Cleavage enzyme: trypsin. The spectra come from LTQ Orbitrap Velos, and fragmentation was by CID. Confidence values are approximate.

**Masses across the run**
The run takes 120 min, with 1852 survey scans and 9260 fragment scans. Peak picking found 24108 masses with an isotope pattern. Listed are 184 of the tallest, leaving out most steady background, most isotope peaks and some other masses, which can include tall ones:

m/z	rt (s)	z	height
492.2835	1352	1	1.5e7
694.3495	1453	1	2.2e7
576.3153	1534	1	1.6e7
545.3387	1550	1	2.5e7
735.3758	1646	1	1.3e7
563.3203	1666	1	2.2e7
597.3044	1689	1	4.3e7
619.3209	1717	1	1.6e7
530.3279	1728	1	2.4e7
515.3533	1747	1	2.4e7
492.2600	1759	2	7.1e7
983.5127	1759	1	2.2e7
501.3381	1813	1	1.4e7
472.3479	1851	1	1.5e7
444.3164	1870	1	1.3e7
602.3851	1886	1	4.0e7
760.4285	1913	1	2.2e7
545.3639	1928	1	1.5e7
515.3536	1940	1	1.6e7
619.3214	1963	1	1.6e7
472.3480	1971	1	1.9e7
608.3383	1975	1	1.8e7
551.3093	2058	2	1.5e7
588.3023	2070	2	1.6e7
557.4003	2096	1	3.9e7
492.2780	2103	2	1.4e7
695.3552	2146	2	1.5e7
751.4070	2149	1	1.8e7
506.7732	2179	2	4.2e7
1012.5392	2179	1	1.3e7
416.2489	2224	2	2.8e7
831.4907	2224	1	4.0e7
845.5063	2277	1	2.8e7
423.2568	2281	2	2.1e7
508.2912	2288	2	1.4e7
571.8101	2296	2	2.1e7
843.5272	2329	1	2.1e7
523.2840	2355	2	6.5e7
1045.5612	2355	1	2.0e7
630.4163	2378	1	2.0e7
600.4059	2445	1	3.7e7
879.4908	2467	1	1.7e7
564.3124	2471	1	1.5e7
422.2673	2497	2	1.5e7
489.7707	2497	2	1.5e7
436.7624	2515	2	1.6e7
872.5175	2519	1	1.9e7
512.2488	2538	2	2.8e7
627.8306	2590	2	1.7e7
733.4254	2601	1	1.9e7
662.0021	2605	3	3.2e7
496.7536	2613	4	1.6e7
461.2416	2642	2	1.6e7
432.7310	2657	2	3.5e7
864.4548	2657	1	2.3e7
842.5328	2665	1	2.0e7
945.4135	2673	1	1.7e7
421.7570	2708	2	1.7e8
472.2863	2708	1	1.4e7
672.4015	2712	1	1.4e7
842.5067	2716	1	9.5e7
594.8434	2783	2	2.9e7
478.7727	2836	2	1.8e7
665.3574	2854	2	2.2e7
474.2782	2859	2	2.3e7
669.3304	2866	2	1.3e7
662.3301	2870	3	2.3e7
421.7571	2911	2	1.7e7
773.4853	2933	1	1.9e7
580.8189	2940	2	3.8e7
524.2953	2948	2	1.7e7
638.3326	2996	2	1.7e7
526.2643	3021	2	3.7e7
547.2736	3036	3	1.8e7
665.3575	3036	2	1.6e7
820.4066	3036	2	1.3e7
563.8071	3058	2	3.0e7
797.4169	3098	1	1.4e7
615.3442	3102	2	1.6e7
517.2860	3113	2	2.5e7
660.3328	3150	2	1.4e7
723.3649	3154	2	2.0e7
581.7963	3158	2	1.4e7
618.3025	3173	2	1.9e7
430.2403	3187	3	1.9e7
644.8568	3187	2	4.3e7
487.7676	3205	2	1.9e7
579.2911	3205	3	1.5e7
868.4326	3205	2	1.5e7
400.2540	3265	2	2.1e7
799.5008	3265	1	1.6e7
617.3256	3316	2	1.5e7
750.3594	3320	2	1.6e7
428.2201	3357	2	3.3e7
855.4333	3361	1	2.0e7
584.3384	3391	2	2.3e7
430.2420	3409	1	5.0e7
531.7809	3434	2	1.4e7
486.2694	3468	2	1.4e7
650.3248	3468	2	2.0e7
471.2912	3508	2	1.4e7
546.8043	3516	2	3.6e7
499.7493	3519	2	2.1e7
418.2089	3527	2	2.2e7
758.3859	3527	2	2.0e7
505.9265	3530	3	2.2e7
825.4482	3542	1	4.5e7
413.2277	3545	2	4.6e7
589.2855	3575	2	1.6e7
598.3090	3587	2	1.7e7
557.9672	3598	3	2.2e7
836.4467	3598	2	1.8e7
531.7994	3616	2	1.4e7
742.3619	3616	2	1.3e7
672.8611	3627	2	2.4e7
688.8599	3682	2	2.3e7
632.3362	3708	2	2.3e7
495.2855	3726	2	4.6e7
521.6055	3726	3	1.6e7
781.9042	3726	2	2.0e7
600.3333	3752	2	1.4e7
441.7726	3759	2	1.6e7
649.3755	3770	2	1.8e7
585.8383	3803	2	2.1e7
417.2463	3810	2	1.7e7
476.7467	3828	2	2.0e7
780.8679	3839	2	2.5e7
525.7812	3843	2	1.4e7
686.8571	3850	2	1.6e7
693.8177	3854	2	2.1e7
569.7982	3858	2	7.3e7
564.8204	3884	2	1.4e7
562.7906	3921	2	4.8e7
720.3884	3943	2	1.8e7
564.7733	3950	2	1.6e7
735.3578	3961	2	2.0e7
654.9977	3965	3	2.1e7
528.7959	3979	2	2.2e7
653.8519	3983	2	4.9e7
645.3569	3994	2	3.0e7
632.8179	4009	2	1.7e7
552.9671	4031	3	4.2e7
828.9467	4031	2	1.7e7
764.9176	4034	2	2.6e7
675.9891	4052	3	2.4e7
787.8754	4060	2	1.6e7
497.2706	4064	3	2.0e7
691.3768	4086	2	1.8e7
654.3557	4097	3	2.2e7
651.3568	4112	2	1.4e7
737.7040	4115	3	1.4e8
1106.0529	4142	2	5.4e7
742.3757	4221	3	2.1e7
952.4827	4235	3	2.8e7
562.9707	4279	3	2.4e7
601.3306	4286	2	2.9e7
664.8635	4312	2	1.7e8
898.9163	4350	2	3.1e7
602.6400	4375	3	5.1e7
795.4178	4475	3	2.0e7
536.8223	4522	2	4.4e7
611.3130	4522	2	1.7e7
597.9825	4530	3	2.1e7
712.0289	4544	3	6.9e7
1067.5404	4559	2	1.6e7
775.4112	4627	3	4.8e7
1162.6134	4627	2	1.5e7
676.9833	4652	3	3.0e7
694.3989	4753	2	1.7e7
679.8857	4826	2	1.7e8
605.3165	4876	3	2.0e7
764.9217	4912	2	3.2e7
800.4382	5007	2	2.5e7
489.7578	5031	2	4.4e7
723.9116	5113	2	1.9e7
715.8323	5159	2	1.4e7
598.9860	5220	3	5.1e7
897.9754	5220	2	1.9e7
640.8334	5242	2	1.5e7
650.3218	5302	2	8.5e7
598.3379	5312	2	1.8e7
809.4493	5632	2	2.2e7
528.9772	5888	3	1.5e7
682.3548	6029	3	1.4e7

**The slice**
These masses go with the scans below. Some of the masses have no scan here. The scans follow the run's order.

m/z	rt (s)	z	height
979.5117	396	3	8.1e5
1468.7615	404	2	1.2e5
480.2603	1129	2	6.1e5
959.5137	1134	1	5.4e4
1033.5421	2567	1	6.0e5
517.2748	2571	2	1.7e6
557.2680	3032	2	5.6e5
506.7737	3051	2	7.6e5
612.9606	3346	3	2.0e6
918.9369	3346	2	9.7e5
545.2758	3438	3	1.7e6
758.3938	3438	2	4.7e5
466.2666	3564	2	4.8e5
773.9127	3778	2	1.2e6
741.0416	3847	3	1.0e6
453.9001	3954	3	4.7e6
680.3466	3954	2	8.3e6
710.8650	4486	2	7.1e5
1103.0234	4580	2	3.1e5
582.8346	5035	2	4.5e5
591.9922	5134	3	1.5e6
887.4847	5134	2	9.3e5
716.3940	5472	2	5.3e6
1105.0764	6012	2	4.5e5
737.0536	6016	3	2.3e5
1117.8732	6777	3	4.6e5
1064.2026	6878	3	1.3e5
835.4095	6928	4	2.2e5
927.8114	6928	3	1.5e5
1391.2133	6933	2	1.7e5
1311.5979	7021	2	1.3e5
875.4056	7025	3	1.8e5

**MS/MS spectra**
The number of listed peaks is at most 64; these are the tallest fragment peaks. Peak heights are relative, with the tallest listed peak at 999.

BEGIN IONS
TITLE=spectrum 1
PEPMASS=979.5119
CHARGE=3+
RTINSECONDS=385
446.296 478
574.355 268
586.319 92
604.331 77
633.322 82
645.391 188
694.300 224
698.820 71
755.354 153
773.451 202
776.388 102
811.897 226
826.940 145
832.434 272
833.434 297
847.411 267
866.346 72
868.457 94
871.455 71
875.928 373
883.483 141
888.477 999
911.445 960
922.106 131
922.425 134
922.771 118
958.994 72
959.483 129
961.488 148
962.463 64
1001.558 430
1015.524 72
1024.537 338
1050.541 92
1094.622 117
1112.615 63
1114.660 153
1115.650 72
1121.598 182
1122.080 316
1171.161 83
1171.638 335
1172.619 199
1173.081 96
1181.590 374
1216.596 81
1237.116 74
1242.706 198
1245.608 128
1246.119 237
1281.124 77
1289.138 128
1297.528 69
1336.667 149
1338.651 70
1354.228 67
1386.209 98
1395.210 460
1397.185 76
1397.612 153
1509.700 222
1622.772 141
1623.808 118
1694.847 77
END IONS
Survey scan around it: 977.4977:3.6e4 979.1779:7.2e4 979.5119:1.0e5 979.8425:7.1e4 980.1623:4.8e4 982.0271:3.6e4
Annotation: 446.296: y4 | 574.355: y5 | 645.391: y6 | 773.451: y7 | 888.477: y8 | 1001.558: y9 | 1114.660: y10 | 1242.706: y12 | 1121.598: y23++ | 1171.161: y24++ | 694.300: b6 | 866.346: b8 | 1509.700: b15 | 1622.772: b16 | 871.455: y8-NH3 | 1112.615: y23-H2O++
Ranking:
* TQDSYVGDGTTTAVIIAGALLDQAQSLVK as its M+1 isotope (0.90)

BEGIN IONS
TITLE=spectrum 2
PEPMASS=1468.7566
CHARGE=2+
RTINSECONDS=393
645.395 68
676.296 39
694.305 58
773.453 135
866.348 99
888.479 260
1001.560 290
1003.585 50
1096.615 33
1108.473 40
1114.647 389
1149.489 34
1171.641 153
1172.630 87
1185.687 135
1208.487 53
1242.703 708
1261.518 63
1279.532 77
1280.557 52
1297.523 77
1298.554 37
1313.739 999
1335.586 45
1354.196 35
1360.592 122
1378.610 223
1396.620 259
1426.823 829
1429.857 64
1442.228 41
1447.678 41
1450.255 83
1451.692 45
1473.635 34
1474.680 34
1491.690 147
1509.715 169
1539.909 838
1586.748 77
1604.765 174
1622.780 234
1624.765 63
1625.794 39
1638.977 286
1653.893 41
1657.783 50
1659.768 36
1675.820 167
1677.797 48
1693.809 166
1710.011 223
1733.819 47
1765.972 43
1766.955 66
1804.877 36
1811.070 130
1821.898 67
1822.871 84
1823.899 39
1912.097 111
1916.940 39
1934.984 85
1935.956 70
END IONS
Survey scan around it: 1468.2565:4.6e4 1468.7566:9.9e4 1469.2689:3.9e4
Annotation: 645.395: y6 | 773.453: y7 | 888.479: y8 | 1001.560: y9 | 1114.647: y10 | 1185.687: y11 | 1242.703: y12 | 1313.739: y13 | 1426.823: y14 | 1539.909: y15 | 1638.977: y16 | 1710.011: y17 | 1811.070: y18 | 1912.097: y19 | 694.305: b6 | 866.348: b8 | 1396.620: b14 | 1509.715: b15 | 1622.780: b16 | 1693.809: b17 | 1821.898: b19 | 1934.984: b20 | 676.296: b6-H2O | 1208.487: b12-H2O | 1279.532: b13-H2O | 1378.610: b14-H2O | 1491.690: b15-H2O | 1604.765: b16-H2O | 1675.820: b17-H2O | 1733.819: b18-NH3 | 1804.877: b19-NH3 | 1916.940: b20-H2O
Ranking:
* TQDSYVGDGTTTAVIIAGALLDQAQSLVK as its M+1 isotope (0.99)

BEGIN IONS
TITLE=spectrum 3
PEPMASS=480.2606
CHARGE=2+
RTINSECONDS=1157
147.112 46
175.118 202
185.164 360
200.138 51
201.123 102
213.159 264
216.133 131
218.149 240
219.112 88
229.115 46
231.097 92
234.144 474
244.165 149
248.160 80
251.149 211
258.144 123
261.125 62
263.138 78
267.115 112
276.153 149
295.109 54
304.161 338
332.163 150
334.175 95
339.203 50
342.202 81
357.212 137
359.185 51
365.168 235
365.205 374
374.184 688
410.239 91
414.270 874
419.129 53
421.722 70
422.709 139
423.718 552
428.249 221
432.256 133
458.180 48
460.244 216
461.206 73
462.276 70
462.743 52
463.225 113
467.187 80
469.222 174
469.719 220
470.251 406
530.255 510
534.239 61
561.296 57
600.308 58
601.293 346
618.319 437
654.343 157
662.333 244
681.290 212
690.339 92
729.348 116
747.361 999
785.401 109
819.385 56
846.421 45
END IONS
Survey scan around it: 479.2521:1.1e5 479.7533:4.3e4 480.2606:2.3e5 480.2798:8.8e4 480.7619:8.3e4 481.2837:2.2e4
Annotation: 175.118: y1 | 304.161: y2 | 432.256: y3 | 561.296: y4 | 618.319: y5 | 747.361: y6 | 374.184: y6++ | 846.421: y7 | 423.718: y7++ | 213.159: b2 | 342.202: b3 | 785.401: b7 | 600.308: y5-H2O | 601.293: y5-NH3 | 729.348: y6-H2O | 185.164: a2
Ranking:
* IVEGEKER (0.99)

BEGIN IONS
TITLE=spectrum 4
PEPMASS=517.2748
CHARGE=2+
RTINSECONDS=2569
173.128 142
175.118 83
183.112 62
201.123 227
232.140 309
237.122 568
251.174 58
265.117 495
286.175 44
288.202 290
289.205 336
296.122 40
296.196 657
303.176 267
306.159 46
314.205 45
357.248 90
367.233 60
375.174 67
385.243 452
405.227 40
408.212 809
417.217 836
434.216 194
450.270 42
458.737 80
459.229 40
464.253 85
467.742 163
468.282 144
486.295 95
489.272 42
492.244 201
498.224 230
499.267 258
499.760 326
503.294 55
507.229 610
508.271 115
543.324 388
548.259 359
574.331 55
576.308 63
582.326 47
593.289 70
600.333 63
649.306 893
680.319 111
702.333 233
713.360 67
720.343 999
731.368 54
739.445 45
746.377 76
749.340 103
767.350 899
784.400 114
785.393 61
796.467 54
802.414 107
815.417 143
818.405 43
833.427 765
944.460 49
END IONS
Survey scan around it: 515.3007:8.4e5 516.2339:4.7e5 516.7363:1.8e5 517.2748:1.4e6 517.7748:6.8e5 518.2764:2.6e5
Annotation: 175.118: y1 | 232.140: y2 | 303.176: y3 | 434.216: y4 | 548.259: y5 | 649.306: y6 | 720.343: y7 | 833.427: y8 | 417.217: y8++ | 467.742: y9++ | 201.123: b2 | 314.205: b3 | 385.243: b4 | 486.295: b5 | 600.333: b6 | 731.368: b7 | 802.414: b8 | 702.333: y7-H2O | 815.417: y8-H2O | 408.212: y8-H2O++ | 458.737: y9-H2O++ | 459.229: y9-NH3++ | 183.112: b2-H2O | 296.196: b3-H2O | 367.233: b4-H2O | 468.282: b5-H2O | 582.326: b6-H2O | 713.360: b7-H2O | 784.400: b8-H2O | 173.128: a2 | 357.248: a4 | 508.271: parent-H2O++ | 286.175: int(TIA)
Ranking:
* VTIATNMAGR (0.99)

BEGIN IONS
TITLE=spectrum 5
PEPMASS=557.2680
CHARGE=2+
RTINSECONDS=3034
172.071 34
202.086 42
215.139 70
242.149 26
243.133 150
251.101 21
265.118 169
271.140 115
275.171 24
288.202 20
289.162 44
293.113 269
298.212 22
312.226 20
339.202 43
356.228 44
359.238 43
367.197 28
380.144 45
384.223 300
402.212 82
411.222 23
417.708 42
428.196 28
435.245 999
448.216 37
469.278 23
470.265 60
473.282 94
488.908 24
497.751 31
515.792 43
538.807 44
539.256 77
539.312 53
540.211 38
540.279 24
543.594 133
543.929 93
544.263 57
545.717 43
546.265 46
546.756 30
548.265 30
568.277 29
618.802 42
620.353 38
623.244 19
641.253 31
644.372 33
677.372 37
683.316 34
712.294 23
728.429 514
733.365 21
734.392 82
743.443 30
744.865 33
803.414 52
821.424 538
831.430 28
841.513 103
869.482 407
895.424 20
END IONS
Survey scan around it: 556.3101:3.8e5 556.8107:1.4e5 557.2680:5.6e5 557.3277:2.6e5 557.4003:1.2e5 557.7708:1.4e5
Annotation: 289.162: y2 | 473.282: y4 | 620.353: y5 | 677.372: y6 | 734.392: y7 | 821.424: y8 | 293.113: b2 | 380.144: b3 | 641.253: b6 | 712.294: b7 | 803.414: y8-H2O | 402.212: y8-H2O++ | 623.244: b6-H2O | 265.118: a2 | 548.265: parent-H2O++
Ranking:
* YESGGFALNR (0.99)

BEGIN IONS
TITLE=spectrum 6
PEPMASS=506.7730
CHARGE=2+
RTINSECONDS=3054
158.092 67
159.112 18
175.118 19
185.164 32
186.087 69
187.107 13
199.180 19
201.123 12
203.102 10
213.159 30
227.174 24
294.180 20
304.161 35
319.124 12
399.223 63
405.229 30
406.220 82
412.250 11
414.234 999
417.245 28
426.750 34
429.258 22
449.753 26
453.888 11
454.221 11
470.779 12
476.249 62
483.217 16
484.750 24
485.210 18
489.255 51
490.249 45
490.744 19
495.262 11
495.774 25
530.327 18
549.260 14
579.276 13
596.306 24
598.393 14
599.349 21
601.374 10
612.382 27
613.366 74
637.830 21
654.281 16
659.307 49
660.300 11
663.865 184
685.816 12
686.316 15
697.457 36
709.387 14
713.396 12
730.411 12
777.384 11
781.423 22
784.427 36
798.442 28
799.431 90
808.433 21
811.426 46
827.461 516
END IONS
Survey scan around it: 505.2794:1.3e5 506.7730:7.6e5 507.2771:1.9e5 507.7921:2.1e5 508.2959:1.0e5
Annotation: 175.118: y1 | 304.161: y2 | 417.245: y3 | 530.327: y4 | 730.411: y6 | 827.461: y7 | 414.234: y7++ | 449.753: y8++ | 186.087: b2 | 483.217: b5 | 596.306: b6 | 709.387: b7 | 405.229: y7-H2O++ | 579.276: b6-NH3 | 158.092: a2 | 199.180: int(LL-CO) | 227.174: int(LL)
Ranking:
* NAPEALLER (0.99)

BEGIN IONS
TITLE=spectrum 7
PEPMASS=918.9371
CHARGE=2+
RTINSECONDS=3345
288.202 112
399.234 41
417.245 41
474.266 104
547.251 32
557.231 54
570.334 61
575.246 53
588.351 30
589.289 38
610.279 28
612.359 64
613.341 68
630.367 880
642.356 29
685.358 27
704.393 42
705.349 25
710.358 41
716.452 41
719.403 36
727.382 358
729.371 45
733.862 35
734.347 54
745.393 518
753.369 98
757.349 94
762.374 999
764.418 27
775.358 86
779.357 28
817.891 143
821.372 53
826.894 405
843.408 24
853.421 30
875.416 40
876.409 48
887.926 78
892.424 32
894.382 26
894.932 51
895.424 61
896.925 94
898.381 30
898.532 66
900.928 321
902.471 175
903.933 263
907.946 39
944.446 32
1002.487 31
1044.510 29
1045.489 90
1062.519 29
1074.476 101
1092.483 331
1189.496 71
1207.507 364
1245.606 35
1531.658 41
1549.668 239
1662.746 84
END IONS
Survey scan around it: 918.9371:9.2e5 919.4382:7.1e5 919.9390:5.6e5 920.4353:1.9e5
Annotation: 288.202: y2 | 417.245: y3 | 630.367: y5 | 745.393: y6 | 1062.519: y9 | 705.349: y12++ | 733.862: y13++ | 762.374: y14++ | 826.894: y15++ | 875.416: y16++ | 575.246: b6 | 775.358: b8 | 876.409: b9 | 1092.483: b11 | 1207.507: b12 | 1549.668: b15 | 1662.746: b16 | 399.234: y3-H2O | 612.359: y5-H2O | 613.341: y5-NH3 | 727.382: y6-H2O | 944.446: y8-NH3 | 1044.510: y9-H2O | 1045.489: y9-NH3 | 1245.606: y11-NH3 | 753.369: y14-H2O++ | 817.891: y15-H2O++ | 557.231: b6-H2O | 757.349: b8-H2O | 1074.476: b11-H2O | 1189.496: b12-H2O | 1531.658: b15-H2O | 547.251: a6
Ranking:
* SPEGGFSITTDDGREIR (0.99)

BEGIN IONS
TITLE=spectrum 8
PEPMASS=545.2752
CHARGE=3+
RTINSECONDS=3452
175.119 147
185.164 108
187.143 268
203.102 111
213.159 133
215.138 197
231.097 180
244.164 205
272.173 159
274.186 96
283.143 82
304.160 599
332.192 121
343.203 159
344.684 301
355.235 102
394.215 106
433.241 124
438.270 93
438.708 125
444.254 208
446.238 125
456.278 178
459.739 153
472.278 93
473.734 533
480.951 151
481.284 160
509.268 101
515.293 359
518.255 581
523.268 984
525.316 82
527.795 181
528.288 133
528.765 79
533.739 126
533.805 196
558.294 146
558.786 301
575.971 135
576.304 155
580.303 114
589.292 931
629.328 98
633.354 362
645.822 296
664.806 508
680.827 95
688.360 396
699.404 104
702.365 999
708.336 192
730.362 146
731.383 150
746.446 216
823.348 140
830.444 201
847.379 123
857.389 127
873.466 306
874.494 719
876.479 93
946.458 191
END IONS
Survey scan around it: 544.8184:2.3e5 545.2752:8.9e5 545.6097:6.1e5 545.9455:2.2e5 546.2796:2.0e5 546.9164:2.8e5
Annotation: 175.119: y1 | 274.186: y2 | 518.255: y4 | 589.292: y5 | 688.360: y6 | 344.684: y6++ | 394.215: y7++ | 946.458: b10 | 473.734: b10++ | 523.268: b11++ | 558.786: b12++ | 680.827: b14++ | 730.362: b15++
Ranking:
* AGEQ(+0.98)GKGFAVVADEVR (0.65)
* another sequence or form (0.35)

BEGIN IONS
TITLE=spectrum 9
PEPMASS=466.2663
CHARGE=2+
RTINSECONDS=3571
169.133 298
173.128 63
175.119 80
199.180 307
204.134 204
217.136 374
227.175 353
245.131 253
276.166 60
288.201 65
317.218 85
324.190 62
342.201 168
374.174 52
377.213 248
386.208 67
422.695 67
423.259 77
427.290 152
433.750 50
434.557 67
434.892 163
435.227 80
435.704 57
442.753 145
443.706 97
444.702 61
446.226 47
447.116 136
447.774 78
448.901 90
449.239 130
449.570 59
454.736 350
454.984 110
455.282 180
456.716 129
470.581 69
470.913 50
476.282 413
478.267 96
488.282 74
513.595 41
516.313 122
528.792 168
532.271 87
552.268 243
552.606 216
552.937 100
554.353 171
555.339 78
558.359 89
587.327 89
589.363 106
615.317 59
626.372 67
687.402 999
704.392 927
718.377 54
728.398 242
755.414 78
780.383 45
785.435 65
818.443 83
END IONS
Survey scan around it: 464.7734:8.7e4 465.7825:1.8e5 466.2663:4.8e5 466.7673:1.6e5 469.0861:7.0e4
Annotation: 204.134: y2 | 317.218: y3 | 558.359: y5 | 687.402: y6 | 818.443: y7 | 245.131: b2 | 374.174: b3 | 615.317: b5 | 728.398: b6 | 217.136: a2
Ranking:
* LMEQILGK (0.99)

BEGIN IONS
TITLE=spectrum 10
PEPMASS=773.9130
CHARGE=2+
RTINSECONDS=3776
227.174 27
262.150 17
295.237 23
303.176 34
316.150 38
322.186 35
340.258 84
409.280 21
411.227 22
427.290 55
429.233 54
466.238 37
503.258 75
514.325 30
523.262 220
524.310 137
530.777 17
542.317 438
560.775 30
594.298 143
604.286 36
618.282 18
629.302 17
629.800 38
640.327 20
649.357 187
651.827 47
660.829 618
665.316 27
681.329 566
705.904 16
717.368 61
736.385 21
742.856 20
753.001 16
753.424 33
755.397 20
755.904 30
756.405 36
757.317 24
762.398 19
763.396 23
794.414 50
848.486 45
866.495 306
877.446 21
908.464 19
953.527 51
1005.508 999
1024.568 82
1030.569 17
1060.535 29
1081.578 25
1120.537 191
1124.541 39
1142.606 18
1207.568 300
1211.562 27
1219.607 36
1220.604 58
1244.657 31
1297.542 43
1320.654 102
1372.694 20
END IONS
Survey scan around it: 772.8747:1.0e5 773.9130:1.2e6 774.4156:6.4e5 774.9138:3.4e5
Annotation: 303.176: y2 | 466.238: y3 | 523.262: y4 | 594.298: y5 | 681.329: y6 | 794.414: y7 | 908.464: y8 | 1005.508: y9 | 503.258: y9++ | 1120.537: y10 | 560.775: y10++ | 1207.568: y11 | 604.286: y11++ | 1320.654: y12 | 660.829: y12++ | 717.368: y13++ | 227.174: b2 | 340.258: b3 | 427.290: b4 | 542.317: b5 | 866.495: b8 | 953.527: b9 | 1024.568: b10 | 1081.578: b11 | 1244.657: b12 | 1372.694: b13 | 651.827: y12-H2O++ | 409.280: b4-H2O | 524.310: b5-H2O | 736.385: b7-NH3 | 848.486: b8-H2O | 514.325: a5 | 316.150: int(LSD) | 429.233: int(LLSD)
Ranking:
* ILLSDPNISAGYQR (0.99)

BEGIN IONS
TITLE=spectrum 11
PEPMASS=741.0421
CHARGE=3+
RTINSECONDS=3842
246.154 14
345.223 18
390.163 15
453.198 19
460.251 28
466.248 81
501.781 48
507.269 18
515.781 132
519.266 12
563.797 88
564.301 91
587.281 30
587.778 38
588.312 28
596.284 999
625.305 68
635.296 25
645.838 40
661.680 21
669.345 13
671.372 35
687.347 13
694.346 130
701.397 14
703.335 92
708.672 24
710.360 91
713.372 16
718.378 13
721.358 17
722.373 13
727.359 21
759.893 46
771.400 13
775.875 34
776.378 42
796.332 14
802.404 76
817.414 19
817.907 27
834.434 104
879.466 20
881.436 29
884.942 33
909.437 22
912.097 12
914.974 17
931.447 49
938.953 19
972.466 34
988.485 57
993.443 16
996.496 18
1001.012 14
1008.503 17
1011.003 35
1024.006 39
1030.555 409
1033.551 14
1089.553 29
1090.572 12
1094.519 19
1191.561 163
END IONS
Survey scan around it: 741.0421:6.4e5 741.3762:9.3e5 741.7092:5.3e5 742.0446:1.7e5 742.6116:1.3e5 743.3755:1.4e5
Annotation: 246.154: y2 | 345.223: y3 | 460.251: y4 | 588.312: y5 | 703.335: y6 | 802.404: y7 | 931.447: y8 | 1094.519: y9 | 1191.561: y10 | 596.284: y10++ | 694.346: y12++ | 775.875: y13++ | 1011.003: y17++ | 671.372: b6 | 834.434: b7 | 466.248: b8++ | 1030.555: b9 | 515.781: b9++ | 645.838: b11++ | 710.360: b12++ | 759.893: b13++ | 817.414: b14++ | 881.436: b15++ | 938.953: b16++ | 988.485: b17++ | 1024.006: b18++ | 587.281: y10-H2O++ | 507.269: b9-NH3++ | 390.163: int(PYE) | 587.778: y10-H2O++ isotope | 776.378: y13++ isotope
Ranking:
* SLENKVYPVPYEVDQDVAR (0.99)

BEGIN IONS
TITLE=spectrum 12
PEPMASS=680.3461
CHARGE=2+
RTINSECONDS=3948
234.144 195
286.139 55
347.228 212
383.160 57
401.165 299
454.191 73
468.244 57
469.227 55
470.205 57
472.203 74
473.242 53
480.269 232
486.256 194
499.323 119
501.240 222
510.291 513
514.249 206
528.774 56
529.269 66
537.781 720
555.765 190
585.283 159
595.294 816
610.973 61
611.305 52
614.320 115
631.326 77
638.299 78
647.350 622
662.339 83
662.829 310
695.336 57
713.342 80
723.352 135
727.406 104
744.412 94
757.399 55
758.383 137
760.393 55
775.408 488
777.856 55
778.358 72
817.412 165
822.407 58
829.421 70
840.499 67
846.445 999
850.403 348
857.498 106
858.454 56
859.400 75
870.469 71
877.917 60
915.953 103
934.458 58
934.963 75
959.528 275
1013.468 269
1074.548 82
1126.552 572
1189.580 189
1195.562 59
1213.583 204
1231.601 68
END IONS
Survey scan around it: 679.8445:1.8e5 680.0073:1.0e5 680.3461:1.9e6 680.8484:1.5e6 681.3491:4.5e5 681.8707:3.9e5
Annotation: 234.144: y2 | 347.228: y3 | 510.291: y4 | 647.350: y5 | 775.408: y6 | 846.445: y7 | 959.528: y8 | 480.269: y8++ | 1074.548: y9 | 537.781: y9++ | 1189.580: y10 | 595.294: y10++ | 286.139: b3 | 401.165: b4 | 514.249: b5 | 585.283: b6 | 713.342: b7 | 850.403: b8 | 1013.468: b9 | 1126.552: b10 | 1213.583: b11 | 757.399: y6-H2O | 758.383: y6-NH3 | 829.421: y7-NH3 | 528.774: y9-H2O++ | 529.269: y9-NH3++ | 695.336: b7-H2O | 1195.562: b11-H2O | 486.256: a5 | 822.407: a8
Ranking:
* GIDDLAQHYLSK (0.99)

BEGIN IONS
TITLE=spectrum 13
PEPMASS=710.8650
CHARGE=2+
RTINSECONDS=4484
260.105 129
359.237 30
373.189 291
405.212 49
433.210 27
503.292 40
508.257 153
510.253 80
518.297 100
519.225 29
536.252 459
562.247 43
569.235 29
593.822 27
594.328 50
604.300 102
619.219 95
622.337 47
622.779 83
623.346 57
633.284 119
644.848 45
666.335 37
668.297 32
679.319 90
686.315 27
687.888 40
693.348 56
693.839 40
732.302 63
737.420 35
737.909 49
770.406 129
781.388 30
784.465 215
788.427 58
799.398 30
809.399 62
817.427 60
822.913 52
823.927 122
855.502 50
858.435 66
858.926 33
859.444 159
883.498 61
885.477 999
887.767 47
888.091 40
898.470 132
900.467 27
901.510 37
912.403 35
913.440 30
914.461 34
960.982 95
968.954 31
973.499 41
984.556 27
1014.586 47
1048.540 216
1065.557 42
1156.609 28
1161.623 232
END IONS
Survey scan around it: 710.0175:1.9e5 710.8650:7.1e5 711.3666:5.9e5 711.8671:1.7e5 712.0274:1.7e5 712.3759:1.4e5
Annotation: 604.300: y6 | 788.427: y8 | 885.477: y9 | 1048.540: y10 | 1161.623: y11 | 260.105: b2 | 373.189: b3 | 536.252: b4 | 817.427: b7 | 770.406: y8-H2O | 519.225: b4-NH3 | 508.257: a4 | 405.212: int(QLY)
Ranking:
* MQLYPAIDLSGGR (0.90)

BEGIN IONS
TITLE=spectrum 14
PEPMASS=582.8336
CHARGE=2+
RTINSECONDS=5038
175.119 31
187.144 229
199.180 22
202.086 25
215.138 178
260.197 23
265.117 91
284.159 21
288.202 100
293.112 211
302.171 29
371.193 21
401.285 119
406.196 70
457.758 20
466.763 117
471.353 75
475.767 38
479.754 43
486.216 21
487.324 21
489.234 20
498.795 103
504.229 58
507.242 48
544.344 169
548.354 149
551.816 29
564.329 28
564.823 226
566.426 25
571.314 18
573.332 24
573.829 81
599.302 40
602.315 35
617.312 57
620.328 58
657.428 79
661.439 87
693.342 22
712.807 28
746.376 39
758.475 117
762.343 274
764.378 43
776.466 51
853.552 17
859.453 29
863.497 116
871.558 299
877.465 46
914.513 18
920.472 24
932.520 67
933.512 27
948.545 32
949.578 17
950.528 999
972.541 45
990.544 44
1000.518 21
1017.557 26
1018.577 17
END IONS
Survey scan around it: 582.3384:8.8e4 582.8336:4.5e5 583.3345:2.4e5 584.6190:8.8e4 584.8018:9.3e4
Annotation: 175.119: y1 | 288.202: y2 | 401.285: y3 | 548.354: y4 | 661.439: y5 | 776.466: y6 | 863.497: y7 | 950.528: y8 | 475.767: y8++ | 215.138: b2 | 302.171: b3 | 504.229: b5 | 617.312: b6 | 764.378: b7 | 877.465: b8 | 990.544: b9 | 932.520: y8-H2O | 466.763: y8-H2O++ | 284.159: b3-H2O | 371.193: b4-H2O | 486.216: b5-H2O | 599.302: b6-H2O | 746.376: b7-H2O | 859.453: b8-H2O | 972.541: b9-H2O | 187.144: a2 | 573.829: parent-H2O++ | 487.324: int(LFLL)
Ranking:
* TLSSDLFLLR (0.99)

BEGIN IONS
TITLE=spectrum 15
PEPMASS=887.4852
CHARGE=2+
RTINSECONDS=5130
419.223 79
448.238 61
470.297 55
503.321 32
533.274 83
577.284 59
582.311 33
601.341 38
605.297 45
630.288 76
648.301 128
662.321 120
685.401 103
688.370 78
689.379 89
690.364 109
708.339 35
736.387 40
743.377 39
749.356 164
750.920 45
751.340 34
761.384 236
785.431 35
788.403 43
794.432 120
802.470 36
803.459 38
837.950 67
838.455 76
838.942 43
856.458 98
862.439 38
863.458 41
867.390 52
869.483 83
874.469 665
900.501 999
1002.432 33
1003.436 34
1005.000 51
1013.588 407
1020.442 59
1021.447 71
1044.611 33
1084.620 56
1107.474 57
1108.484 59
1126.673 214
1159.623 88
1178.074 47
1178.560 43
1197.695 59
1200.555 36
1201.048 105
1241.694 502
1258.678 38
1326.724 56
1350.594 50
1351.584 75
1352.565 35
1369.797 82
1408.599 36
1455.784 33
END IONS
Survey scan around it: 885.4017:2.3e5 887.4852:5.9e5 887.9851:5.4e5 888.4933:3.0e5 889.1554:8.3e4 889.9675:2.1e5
Annotation: 448.238: y4 | 577.284: y5 | 690.364: y6 | 803.459: y7 | 900.501: y8 | 1013.588: y9 | 1126.673: y10 | 1241.694: y11 | 1369.797: y12 | 685.401: y12++ | 750.920: y13++ | 794.432: y14++ | 837.950: y15++ | 533.274: b5 | 648.301: b6 | 761.384: b7 | 874.469: b8 | 1084.620: b10 | 1197.695: b11 | 1326.724: b12 | 1455.784: b13 | 785.431: y7-H2O | 630.288: b6-H2O | 743.377: b7-H2O | 856.458: b8-H2O | 470.297: int(KDLL) | 582.311: int(PILEQ(+0.98)) | 838.455: y15++ isotope
Ranking:
* VSSMKDLLPILEQ(+0.98)TAK (0.98)

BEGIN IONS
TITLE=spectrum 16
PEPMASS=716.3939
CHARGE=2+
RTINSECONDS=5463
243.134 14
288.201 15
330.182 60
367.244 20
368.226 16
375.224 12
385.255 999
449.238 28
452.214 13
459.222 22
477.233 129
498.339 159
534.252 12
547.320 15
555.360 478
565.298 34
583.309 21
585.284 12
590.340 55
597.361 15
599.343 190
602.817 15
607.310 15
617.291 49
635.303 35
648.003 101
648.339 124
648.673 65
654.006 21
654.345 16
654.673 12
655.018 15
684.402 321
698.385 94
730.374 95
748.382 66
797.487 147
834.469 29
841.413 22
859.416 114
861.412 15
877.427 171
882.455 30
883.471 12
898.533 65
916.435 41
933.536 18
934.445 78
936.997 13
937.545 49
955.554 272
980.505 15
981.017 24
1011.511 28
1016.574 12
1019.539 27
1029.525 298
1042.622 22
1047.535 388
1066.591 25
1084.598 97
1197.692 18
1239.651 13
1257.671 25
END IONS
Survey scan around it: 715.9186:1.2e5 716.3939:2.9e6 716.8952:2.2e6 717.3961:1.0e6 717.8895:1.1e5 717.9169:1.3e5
Annotation: 288.201: y2 | 385.255: y3 | 498.339: y4 | 555.360: y5 | 684.402: y6 | 797.487: y7 | 898.533: y8 | 955.554: y9 | 1084.598: y10 | 599.343: y11++ | 477.233: b4 | 534.252: b5 | 635.303: b6 | 748.382: b7 | 877.427: b8 | 934.445: b9 | 1047.535: b10 | 1257.671: b12 | 367.244: y3-H2O | 368.226: y3-NH3 | 937.545: y9-H2O | 1066.591: y10-H2O | 590.340: y11-H2O++ | 330.182: b3-H2O | 459.222: b4-H2O | 617.291: b6-H2O | 730.374: b7-H2O | 859.416: b8-H2O | 916.435: b9-H2O | 1029.525: b10-H2O | 1239.651: b12-H2O | 449.238: a4 | 607.310: a6 | 1019.539: a10 | 243.134: int(LE)
Ranking:
* FSLEGTLEGLPLR (0.99)

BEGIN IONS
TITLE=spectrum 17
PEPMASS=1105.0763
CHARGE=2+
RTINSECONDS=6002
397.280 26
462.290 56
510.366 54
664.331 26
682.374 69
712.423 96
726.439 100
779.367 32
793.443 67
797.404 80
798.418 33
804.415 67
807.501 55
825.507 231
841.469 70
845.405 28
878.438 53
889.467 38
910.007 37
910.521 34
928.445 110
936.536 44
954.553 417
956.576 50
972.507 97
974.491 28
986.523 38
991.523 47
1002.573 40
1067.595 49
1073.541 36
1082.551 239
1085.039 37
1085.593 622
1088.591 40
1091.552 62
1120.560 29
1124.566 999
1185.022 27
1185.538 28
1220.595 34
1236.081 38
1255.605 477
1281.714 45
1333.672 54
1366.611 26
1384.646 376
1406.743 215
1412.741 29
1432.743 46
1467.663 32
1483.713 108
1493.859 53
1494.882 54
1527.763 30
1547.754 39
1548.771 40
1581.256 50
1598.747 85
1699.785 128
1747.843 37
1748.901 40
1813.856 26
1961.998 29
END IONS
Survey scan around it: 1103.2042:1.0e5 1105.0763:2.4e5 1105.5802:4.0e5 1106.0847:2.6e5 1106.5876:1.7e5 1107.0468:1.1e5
Annotation: 462.290: y4 | 682.374: y6 | 797.404: y7 | 928.445: y8 | 1124.566: y10 | 1255.605: y11 | 1384.646: y12 | 1483.713: y13 | 1598.747: y14 | 1699.785: y15 | 397.280: b4 | 510.366: b5 | 726.439: b7 | 825.507: b8 | 954.553: b9 | 1085.593: b10 | 1281.714: b12 | 1412.741: b13 | 1527.763: b14 | 1747.843: b16 | 1961.998: b18 | 807.501: b8-H2O | 936.536: b9-H2O
Ranking:
* VALLITDVEMPVMDGYTLTK (0.99)

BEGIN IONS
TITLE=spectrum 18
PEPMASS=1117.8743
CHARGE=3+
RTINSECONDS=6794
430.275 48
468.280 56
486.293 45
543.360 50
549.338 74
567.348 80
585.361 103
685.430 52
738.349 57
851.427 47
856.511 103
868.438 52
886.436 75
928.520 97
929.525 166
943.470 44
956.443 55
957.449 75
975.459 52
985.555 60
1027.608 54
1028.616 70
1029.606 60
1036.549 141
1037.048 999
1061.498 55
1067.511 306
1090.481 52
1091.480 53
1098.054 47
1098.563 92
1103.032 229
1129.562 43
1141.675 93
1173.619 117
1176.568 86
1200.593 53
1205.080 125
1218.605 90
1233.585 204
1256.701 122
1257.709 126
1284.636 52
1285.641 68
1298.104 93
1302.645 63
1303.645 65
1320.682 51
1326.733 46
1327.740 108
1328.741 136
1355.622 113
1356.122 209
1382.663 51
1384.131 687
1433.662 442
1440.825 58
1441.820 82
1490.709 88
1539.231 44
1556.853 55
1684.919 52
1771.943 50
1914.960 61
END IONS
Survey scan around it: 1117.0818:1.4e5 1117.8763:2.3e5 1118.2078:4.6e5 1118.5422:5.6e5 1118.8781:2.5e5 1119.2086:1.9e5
Annotation: 738.349: y6 | 851.427: y7 | 975.459: y17++ | 1067.511: y19++ | 1103.032: y20++ | 1176.568: y21++ | 1205.080: y22++ | 1233.585: y23++ | 1298.104: y24++ | 1355.622: y25++ | 1384.131: y26++ | 1433.662: y27++ | 486.293: b5 | 585.361: b6 | 943.470: b10 | 1218.605: b13 | 468.280: b5-H2O | 567.348: b6-H2O | 868.438: b9-H2O | 1129.562: b12-H2O | 1200.593: b13-H2O | 1356.122: y25++ isotope
Ranking:
* GLTTLVGDEGGFAPSLASHDEAFDLLM(+15.99)MAIEK (0.45)
* GLTTLVGDEGGFAPSLASHDEAFDLLMM(+15.99)AIEK (0.45)

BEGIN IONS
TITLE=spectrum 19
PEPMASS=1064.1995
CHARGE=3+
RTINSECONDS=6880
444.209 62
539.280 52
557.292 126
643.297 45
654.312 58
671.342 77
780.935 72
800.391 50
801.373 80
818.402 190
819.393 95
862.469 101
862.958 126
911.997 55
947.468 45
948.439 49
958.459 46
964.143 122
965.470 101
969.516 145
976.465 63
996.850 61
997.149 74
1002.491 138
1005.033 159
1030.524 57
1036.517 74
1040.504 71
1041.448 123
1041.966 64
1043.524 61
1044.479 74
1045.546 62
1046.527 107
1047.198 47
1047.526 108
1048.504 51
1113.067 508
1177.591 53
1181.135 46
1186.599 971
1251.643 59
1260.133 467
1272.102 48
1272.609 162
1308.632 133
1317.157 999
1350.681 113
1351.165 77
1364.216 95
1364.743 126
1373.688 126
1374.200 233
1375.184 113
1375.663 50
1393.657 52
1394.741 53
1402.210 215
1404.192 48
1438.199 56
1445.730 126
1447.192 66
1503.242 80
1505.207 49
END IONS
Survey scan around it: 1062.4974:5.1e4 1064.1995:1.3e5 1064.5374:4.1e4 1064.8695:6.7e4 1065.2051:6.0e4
Annotation: 780.935: y15++ | 862.469: y16++ | 911.997: y17++ | 969.516: y18++ | 1005.033: y19++ | 1113.067: y21++ | 1186.599: y22++ | 1260.133: y23++ | 1317.157: y24++ | 1373.688: y25++ | 1402.210: y26++ | 1445.730: y27++ | 1503.242: y28++ | 1002.491: y28+++ | 444.209: b5 | 557.292: b6 | 671.342: b7 | 818.402: b8 | 965.470: b9 | 1177.591: y22-H2O++ | 1308.632: y24-NH3++ | 539.280: b6-H2O | 654.312: b7-NH3 | 800.391: b8-H2O | 801.373: b8-NH3 | 947.468: b9-H2O | 948.439: b9-NH3 | 1374.200: y25++ isotope
Ranking:
* ALDSGINFFDTADVYSEGLSETILGASLKR as its M+1 isotope (0.90)

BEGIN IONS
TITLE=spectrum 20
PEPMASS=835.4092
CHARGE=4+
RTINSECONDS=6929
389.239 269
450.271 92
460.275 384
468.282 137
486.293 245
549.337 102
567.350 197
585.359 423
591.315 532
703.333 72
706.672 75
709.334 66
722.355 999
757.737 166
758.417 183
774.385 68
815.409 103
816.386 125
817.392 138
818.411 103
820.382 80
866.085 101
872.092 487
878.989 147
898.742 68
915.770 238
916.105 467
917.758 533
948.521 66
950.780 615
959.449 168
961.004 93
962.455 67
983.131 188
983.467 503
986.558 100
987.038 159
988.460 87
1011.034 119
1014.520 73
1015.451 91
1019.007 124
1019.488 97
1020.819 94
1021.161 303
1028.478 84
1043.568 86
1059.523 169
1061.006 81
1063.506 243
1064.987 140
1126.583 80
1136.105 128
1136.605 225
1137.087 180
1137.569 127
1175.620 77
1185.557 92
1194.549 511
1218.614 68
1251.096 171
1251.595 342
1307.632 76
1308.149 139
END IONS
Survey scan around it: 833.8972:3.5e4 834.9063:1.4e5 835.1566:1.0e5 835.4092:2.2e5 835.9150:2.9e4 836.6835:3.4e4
Annotation: 389.239: y3 | 460.275: y4 | 591.315: y5 | 722.355: y6 | 948.521: y8 | 1059.523: y19++ | 706.672: y19+++ | 817.392: y23+++ | 898.742: y25+++ | 917.758: y26+++ | 950.780: y27+++ | 486.293: b5 | 585.359: b6 | 1063.506: b22++ | 1194.549: b24++ | 1251.096: b25++ | 1307.632: b26++ | 818.411: y7-NH3 | 468.282: b5-H2O | 567.350: b6-H2O | 1251.595: b25++ isotope
Ranking:
* GLTTLVGDEGGFAPSLASHDEAFDLLMMAIEK as its M+3 isotope (0.90)

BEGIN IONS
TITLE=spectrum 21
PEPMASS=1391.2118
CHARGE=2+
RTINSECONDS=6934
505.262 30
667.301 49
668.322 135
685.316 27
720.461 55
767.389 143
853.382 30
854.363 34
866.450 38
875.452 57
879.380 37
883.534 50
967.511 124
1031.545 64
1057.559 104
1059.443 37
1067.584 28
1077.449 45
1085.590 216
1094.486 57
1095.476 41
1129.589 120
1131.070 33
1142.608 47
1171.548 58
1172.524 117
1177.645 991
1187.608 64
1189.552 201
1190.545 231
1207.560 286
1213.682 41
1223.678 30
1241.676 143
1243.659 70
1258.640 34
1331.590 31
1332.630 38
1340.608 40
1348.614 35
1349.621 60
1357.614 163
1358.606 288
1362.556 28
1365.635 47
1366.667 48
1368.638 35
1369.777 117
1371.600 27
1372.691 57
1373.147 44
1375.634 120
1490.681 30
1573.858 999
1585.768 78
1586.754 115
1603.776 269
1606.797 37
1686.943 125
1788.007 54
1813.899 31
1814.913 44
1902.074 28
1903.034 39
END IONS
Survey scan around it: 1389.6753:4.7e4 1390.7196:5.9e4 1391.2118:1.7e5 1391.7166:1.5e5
Annotation: 505.262: y5 | 668.322: y6 | 767.389: y7 | 866.450: y8 | 967.511: y9 | 1177.645: y11 | 1573.858: y14 | 1686.943: y15 | 1788.007: y16 | 1902.074: y17 | 1057.559: y19++ | 1129.589: y21++ | 1243.659: y23++ | 667.301: b6 | 879.380: b8 | 1094.486: b10 | 1207.560: b11 | 1490.681: b13 | 1603.776: b14 | 1813.899: b16 | 1369.777: y13-H2O | 1077.449: b10-NH3 | 1189.552: b11-H2O | 1190.545: b11-NH3 | 1375.634: b12-H2O | 1585.768: b14-H2O | 1586.754: b14-NH3 | 1814.913: b16 isotope
Ranking:
* FFLDGSPDNTLWPIPLTVVYSDGVK as its M+1 isotope (0.99)

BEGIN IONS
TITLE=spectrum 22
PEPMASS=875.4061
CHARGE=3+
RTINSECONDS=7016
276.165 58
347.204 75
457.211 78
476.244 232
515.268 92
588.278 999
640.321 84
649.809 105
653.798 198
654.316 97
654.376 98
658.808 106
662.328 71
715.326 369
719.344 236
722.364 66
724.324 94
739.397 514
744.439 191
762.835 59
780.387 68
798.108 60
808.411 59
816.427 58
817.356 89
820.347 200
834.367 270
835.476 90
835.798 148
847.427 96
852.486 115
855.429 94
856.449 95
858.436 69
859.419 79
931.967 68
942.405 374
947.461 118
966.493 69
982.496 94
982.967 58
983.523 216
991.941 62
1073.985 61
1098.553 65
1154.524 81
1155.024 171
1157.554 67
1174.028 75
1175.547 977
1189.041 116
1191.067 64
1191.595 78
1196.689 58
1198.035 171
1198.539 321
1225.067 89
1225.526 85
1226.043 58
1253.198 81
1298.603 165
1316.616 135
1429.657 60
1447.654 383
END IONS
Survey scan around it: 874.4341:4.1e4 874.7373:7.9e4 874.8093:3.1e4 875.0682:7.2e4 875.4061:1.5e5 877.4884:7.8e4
Annotation: 276.165: y2 | 347.204: y3 | 476.244: y4 | 662.328: y5 | 719.344: y6 | 834.367: y7 | 947.461: y8 | 1175.547: y10 | 588.278: y10++ | 653.798: y11++ | 762.835: y13++ | 820.347: y14++ | 942.405: y16++ | 991.941: y17++ | 1154.524: y20++ | 1198.035: y21++ | 640.321: b6 | 739.397: b7 | 852.486: b8 | 983.523: b9 | 1098.553: b10 | 1316.616: b12 | 1447.654: b13 | 817.356: y7-NH3 | 1157.554: y10-H2O | 1189.041: y21-H2O++ | 722.364: b7-NH3 | 966.493: b9-NH3 | 1298.603: b12-H2O | 1429.657: b13-H2O | 457.211: int(PMID) | 1155.024: y20++ isotope | 1198.539: y21++ isotope
Ranking:
* NISPDLVLMDMSMPMIDGWEATR as its M+2 isotope (0.99)

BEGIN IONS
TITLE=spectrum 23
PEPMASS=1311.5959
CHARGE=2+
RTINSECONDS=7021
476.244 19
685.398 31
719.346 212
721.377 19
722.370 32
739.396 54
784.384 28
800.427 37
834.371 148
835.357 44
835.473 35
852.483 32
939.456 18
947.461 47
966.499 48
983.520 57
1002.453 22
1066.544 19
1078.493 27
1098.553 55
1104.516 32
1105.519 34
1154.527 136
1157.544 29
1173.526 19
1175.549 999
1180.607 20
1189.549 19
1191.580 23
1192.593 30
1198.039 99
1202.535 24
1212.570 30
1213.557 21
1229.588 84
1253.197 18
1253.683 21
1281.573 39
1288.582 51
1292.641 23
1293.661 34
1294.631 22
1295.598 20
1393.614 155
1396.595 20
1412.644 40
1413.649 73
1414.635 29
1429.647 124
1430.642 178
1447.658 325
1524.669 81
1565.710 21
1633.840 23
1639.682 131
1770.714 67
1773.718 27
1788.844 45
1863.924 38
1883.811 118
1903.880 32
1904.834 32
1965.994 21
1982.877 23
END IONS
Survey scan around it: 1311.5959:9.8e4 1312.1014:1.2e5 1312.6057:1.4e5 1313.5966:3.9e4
Annotation: 476.244: y4 | 719.346: y6 | 834.371: y7 | 947.461: y8 | 1078.493: y9 | 1175.549: y10 | 1393.614: y12 | 1524.669: y13 | 1639.682: y14 | 1770.714: y15 | 1883.811: y16 | 1982.877: y17 | 1154.527: y20++ | 1198.039: y21++ | 739.396: b7 | 852.483: b8 | 983.520: b9 | 1098.553: b10 | 1229.588: b11 | 1447.658: b13 | 1788.844: b16 | 1903.880: b17 | 1157.544: y10-H2O | 1288.582: y11-H2O | 721.377: b7-H2O | 722.370: b7-NH3 | 966.499: b9-NH3 | 1212.570: b11-NH3 | 1429.647: b13-H2O | 1430.642: b13-NH3
Ranking:
* NISPDLVLMDMSMPMIDGWEATR (0.90)

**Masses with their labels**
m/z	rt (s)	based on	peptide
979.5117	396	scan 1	TQDSYVGDGTTTAVIIAGALLDQAQSLVK as its M+1 isotope
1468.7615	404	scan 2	TQDSYVGDGTTTAVIIAGALLDQAQSLVK as its M+1 isotope
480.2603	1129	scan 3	IVEGEKER
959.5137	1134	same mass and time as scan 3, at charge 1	IVEGEKER
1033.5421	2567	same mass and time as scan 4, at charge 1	VTIATNMAGR
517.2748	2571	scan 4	VTIATNMAGR
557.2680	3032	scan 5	YESGGFALNR
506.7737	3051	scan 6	NAPEALLER
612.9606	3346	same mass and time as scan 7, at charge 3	SPEGGFSITTDDGREIR
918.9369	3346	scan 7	SPEGGFSITTDDGREIR
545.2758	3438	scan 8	AGEQ(+0.98)GKGFAVVADEVR (uncertain)
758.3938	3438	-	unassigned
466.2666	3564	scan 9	LMEQILGK
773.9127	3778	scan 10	ILLSDPNISAGYQR
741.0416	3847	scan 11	SLENKVYPVPYEVDQDVAR
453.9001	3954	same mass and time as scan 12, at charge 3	GIDDLAQHYLSK
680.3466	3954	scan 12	GIDDLAQHYLSK
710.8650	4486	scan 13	MQLYPAIDLSGGR
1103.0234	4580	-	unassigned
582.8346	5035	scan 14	TLSSDLFLLR
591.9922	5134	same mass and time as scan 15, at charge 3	VSSMKDLLPILEQ(+0.98)TAK
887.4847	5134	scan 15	VSSMKDLLPILEQ(+0.98)TAK
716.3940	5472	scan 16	FSLEGTLEGLPLR
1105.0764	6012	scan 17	VALLITDVEMPVMDGYTLTK
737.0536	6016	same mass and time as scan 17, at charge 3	VALLITDVEMPVMDGYTLTK
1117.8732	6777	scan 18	GLTTLVGDEGGFAPSLASHDEAFDLLM(+15.99)MAIEK (site uncertain)
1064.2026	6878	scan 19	ALDSGINFFDTADVYSEGLSETILGASLKR as its M+1 isotope
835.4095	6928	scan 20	GLTTLVGDEGGFAPSLASHDEAFDLLMMAIEK as its M+3 isotope
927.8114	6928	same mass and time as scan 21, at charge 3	FFLDGSPDNTLWPIPLTVVYSDGVK as its M+1 isotope
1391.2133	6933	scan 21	FFLDGSPDNTLWPIPLTVVYSDGVK as its M+1 isotope
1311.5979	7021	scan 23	NISPDLVLMDMSMPMIDGWEATR
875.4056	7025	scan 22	NISPDLVLMDMSMPMIDGWEATR as its M+2 isotope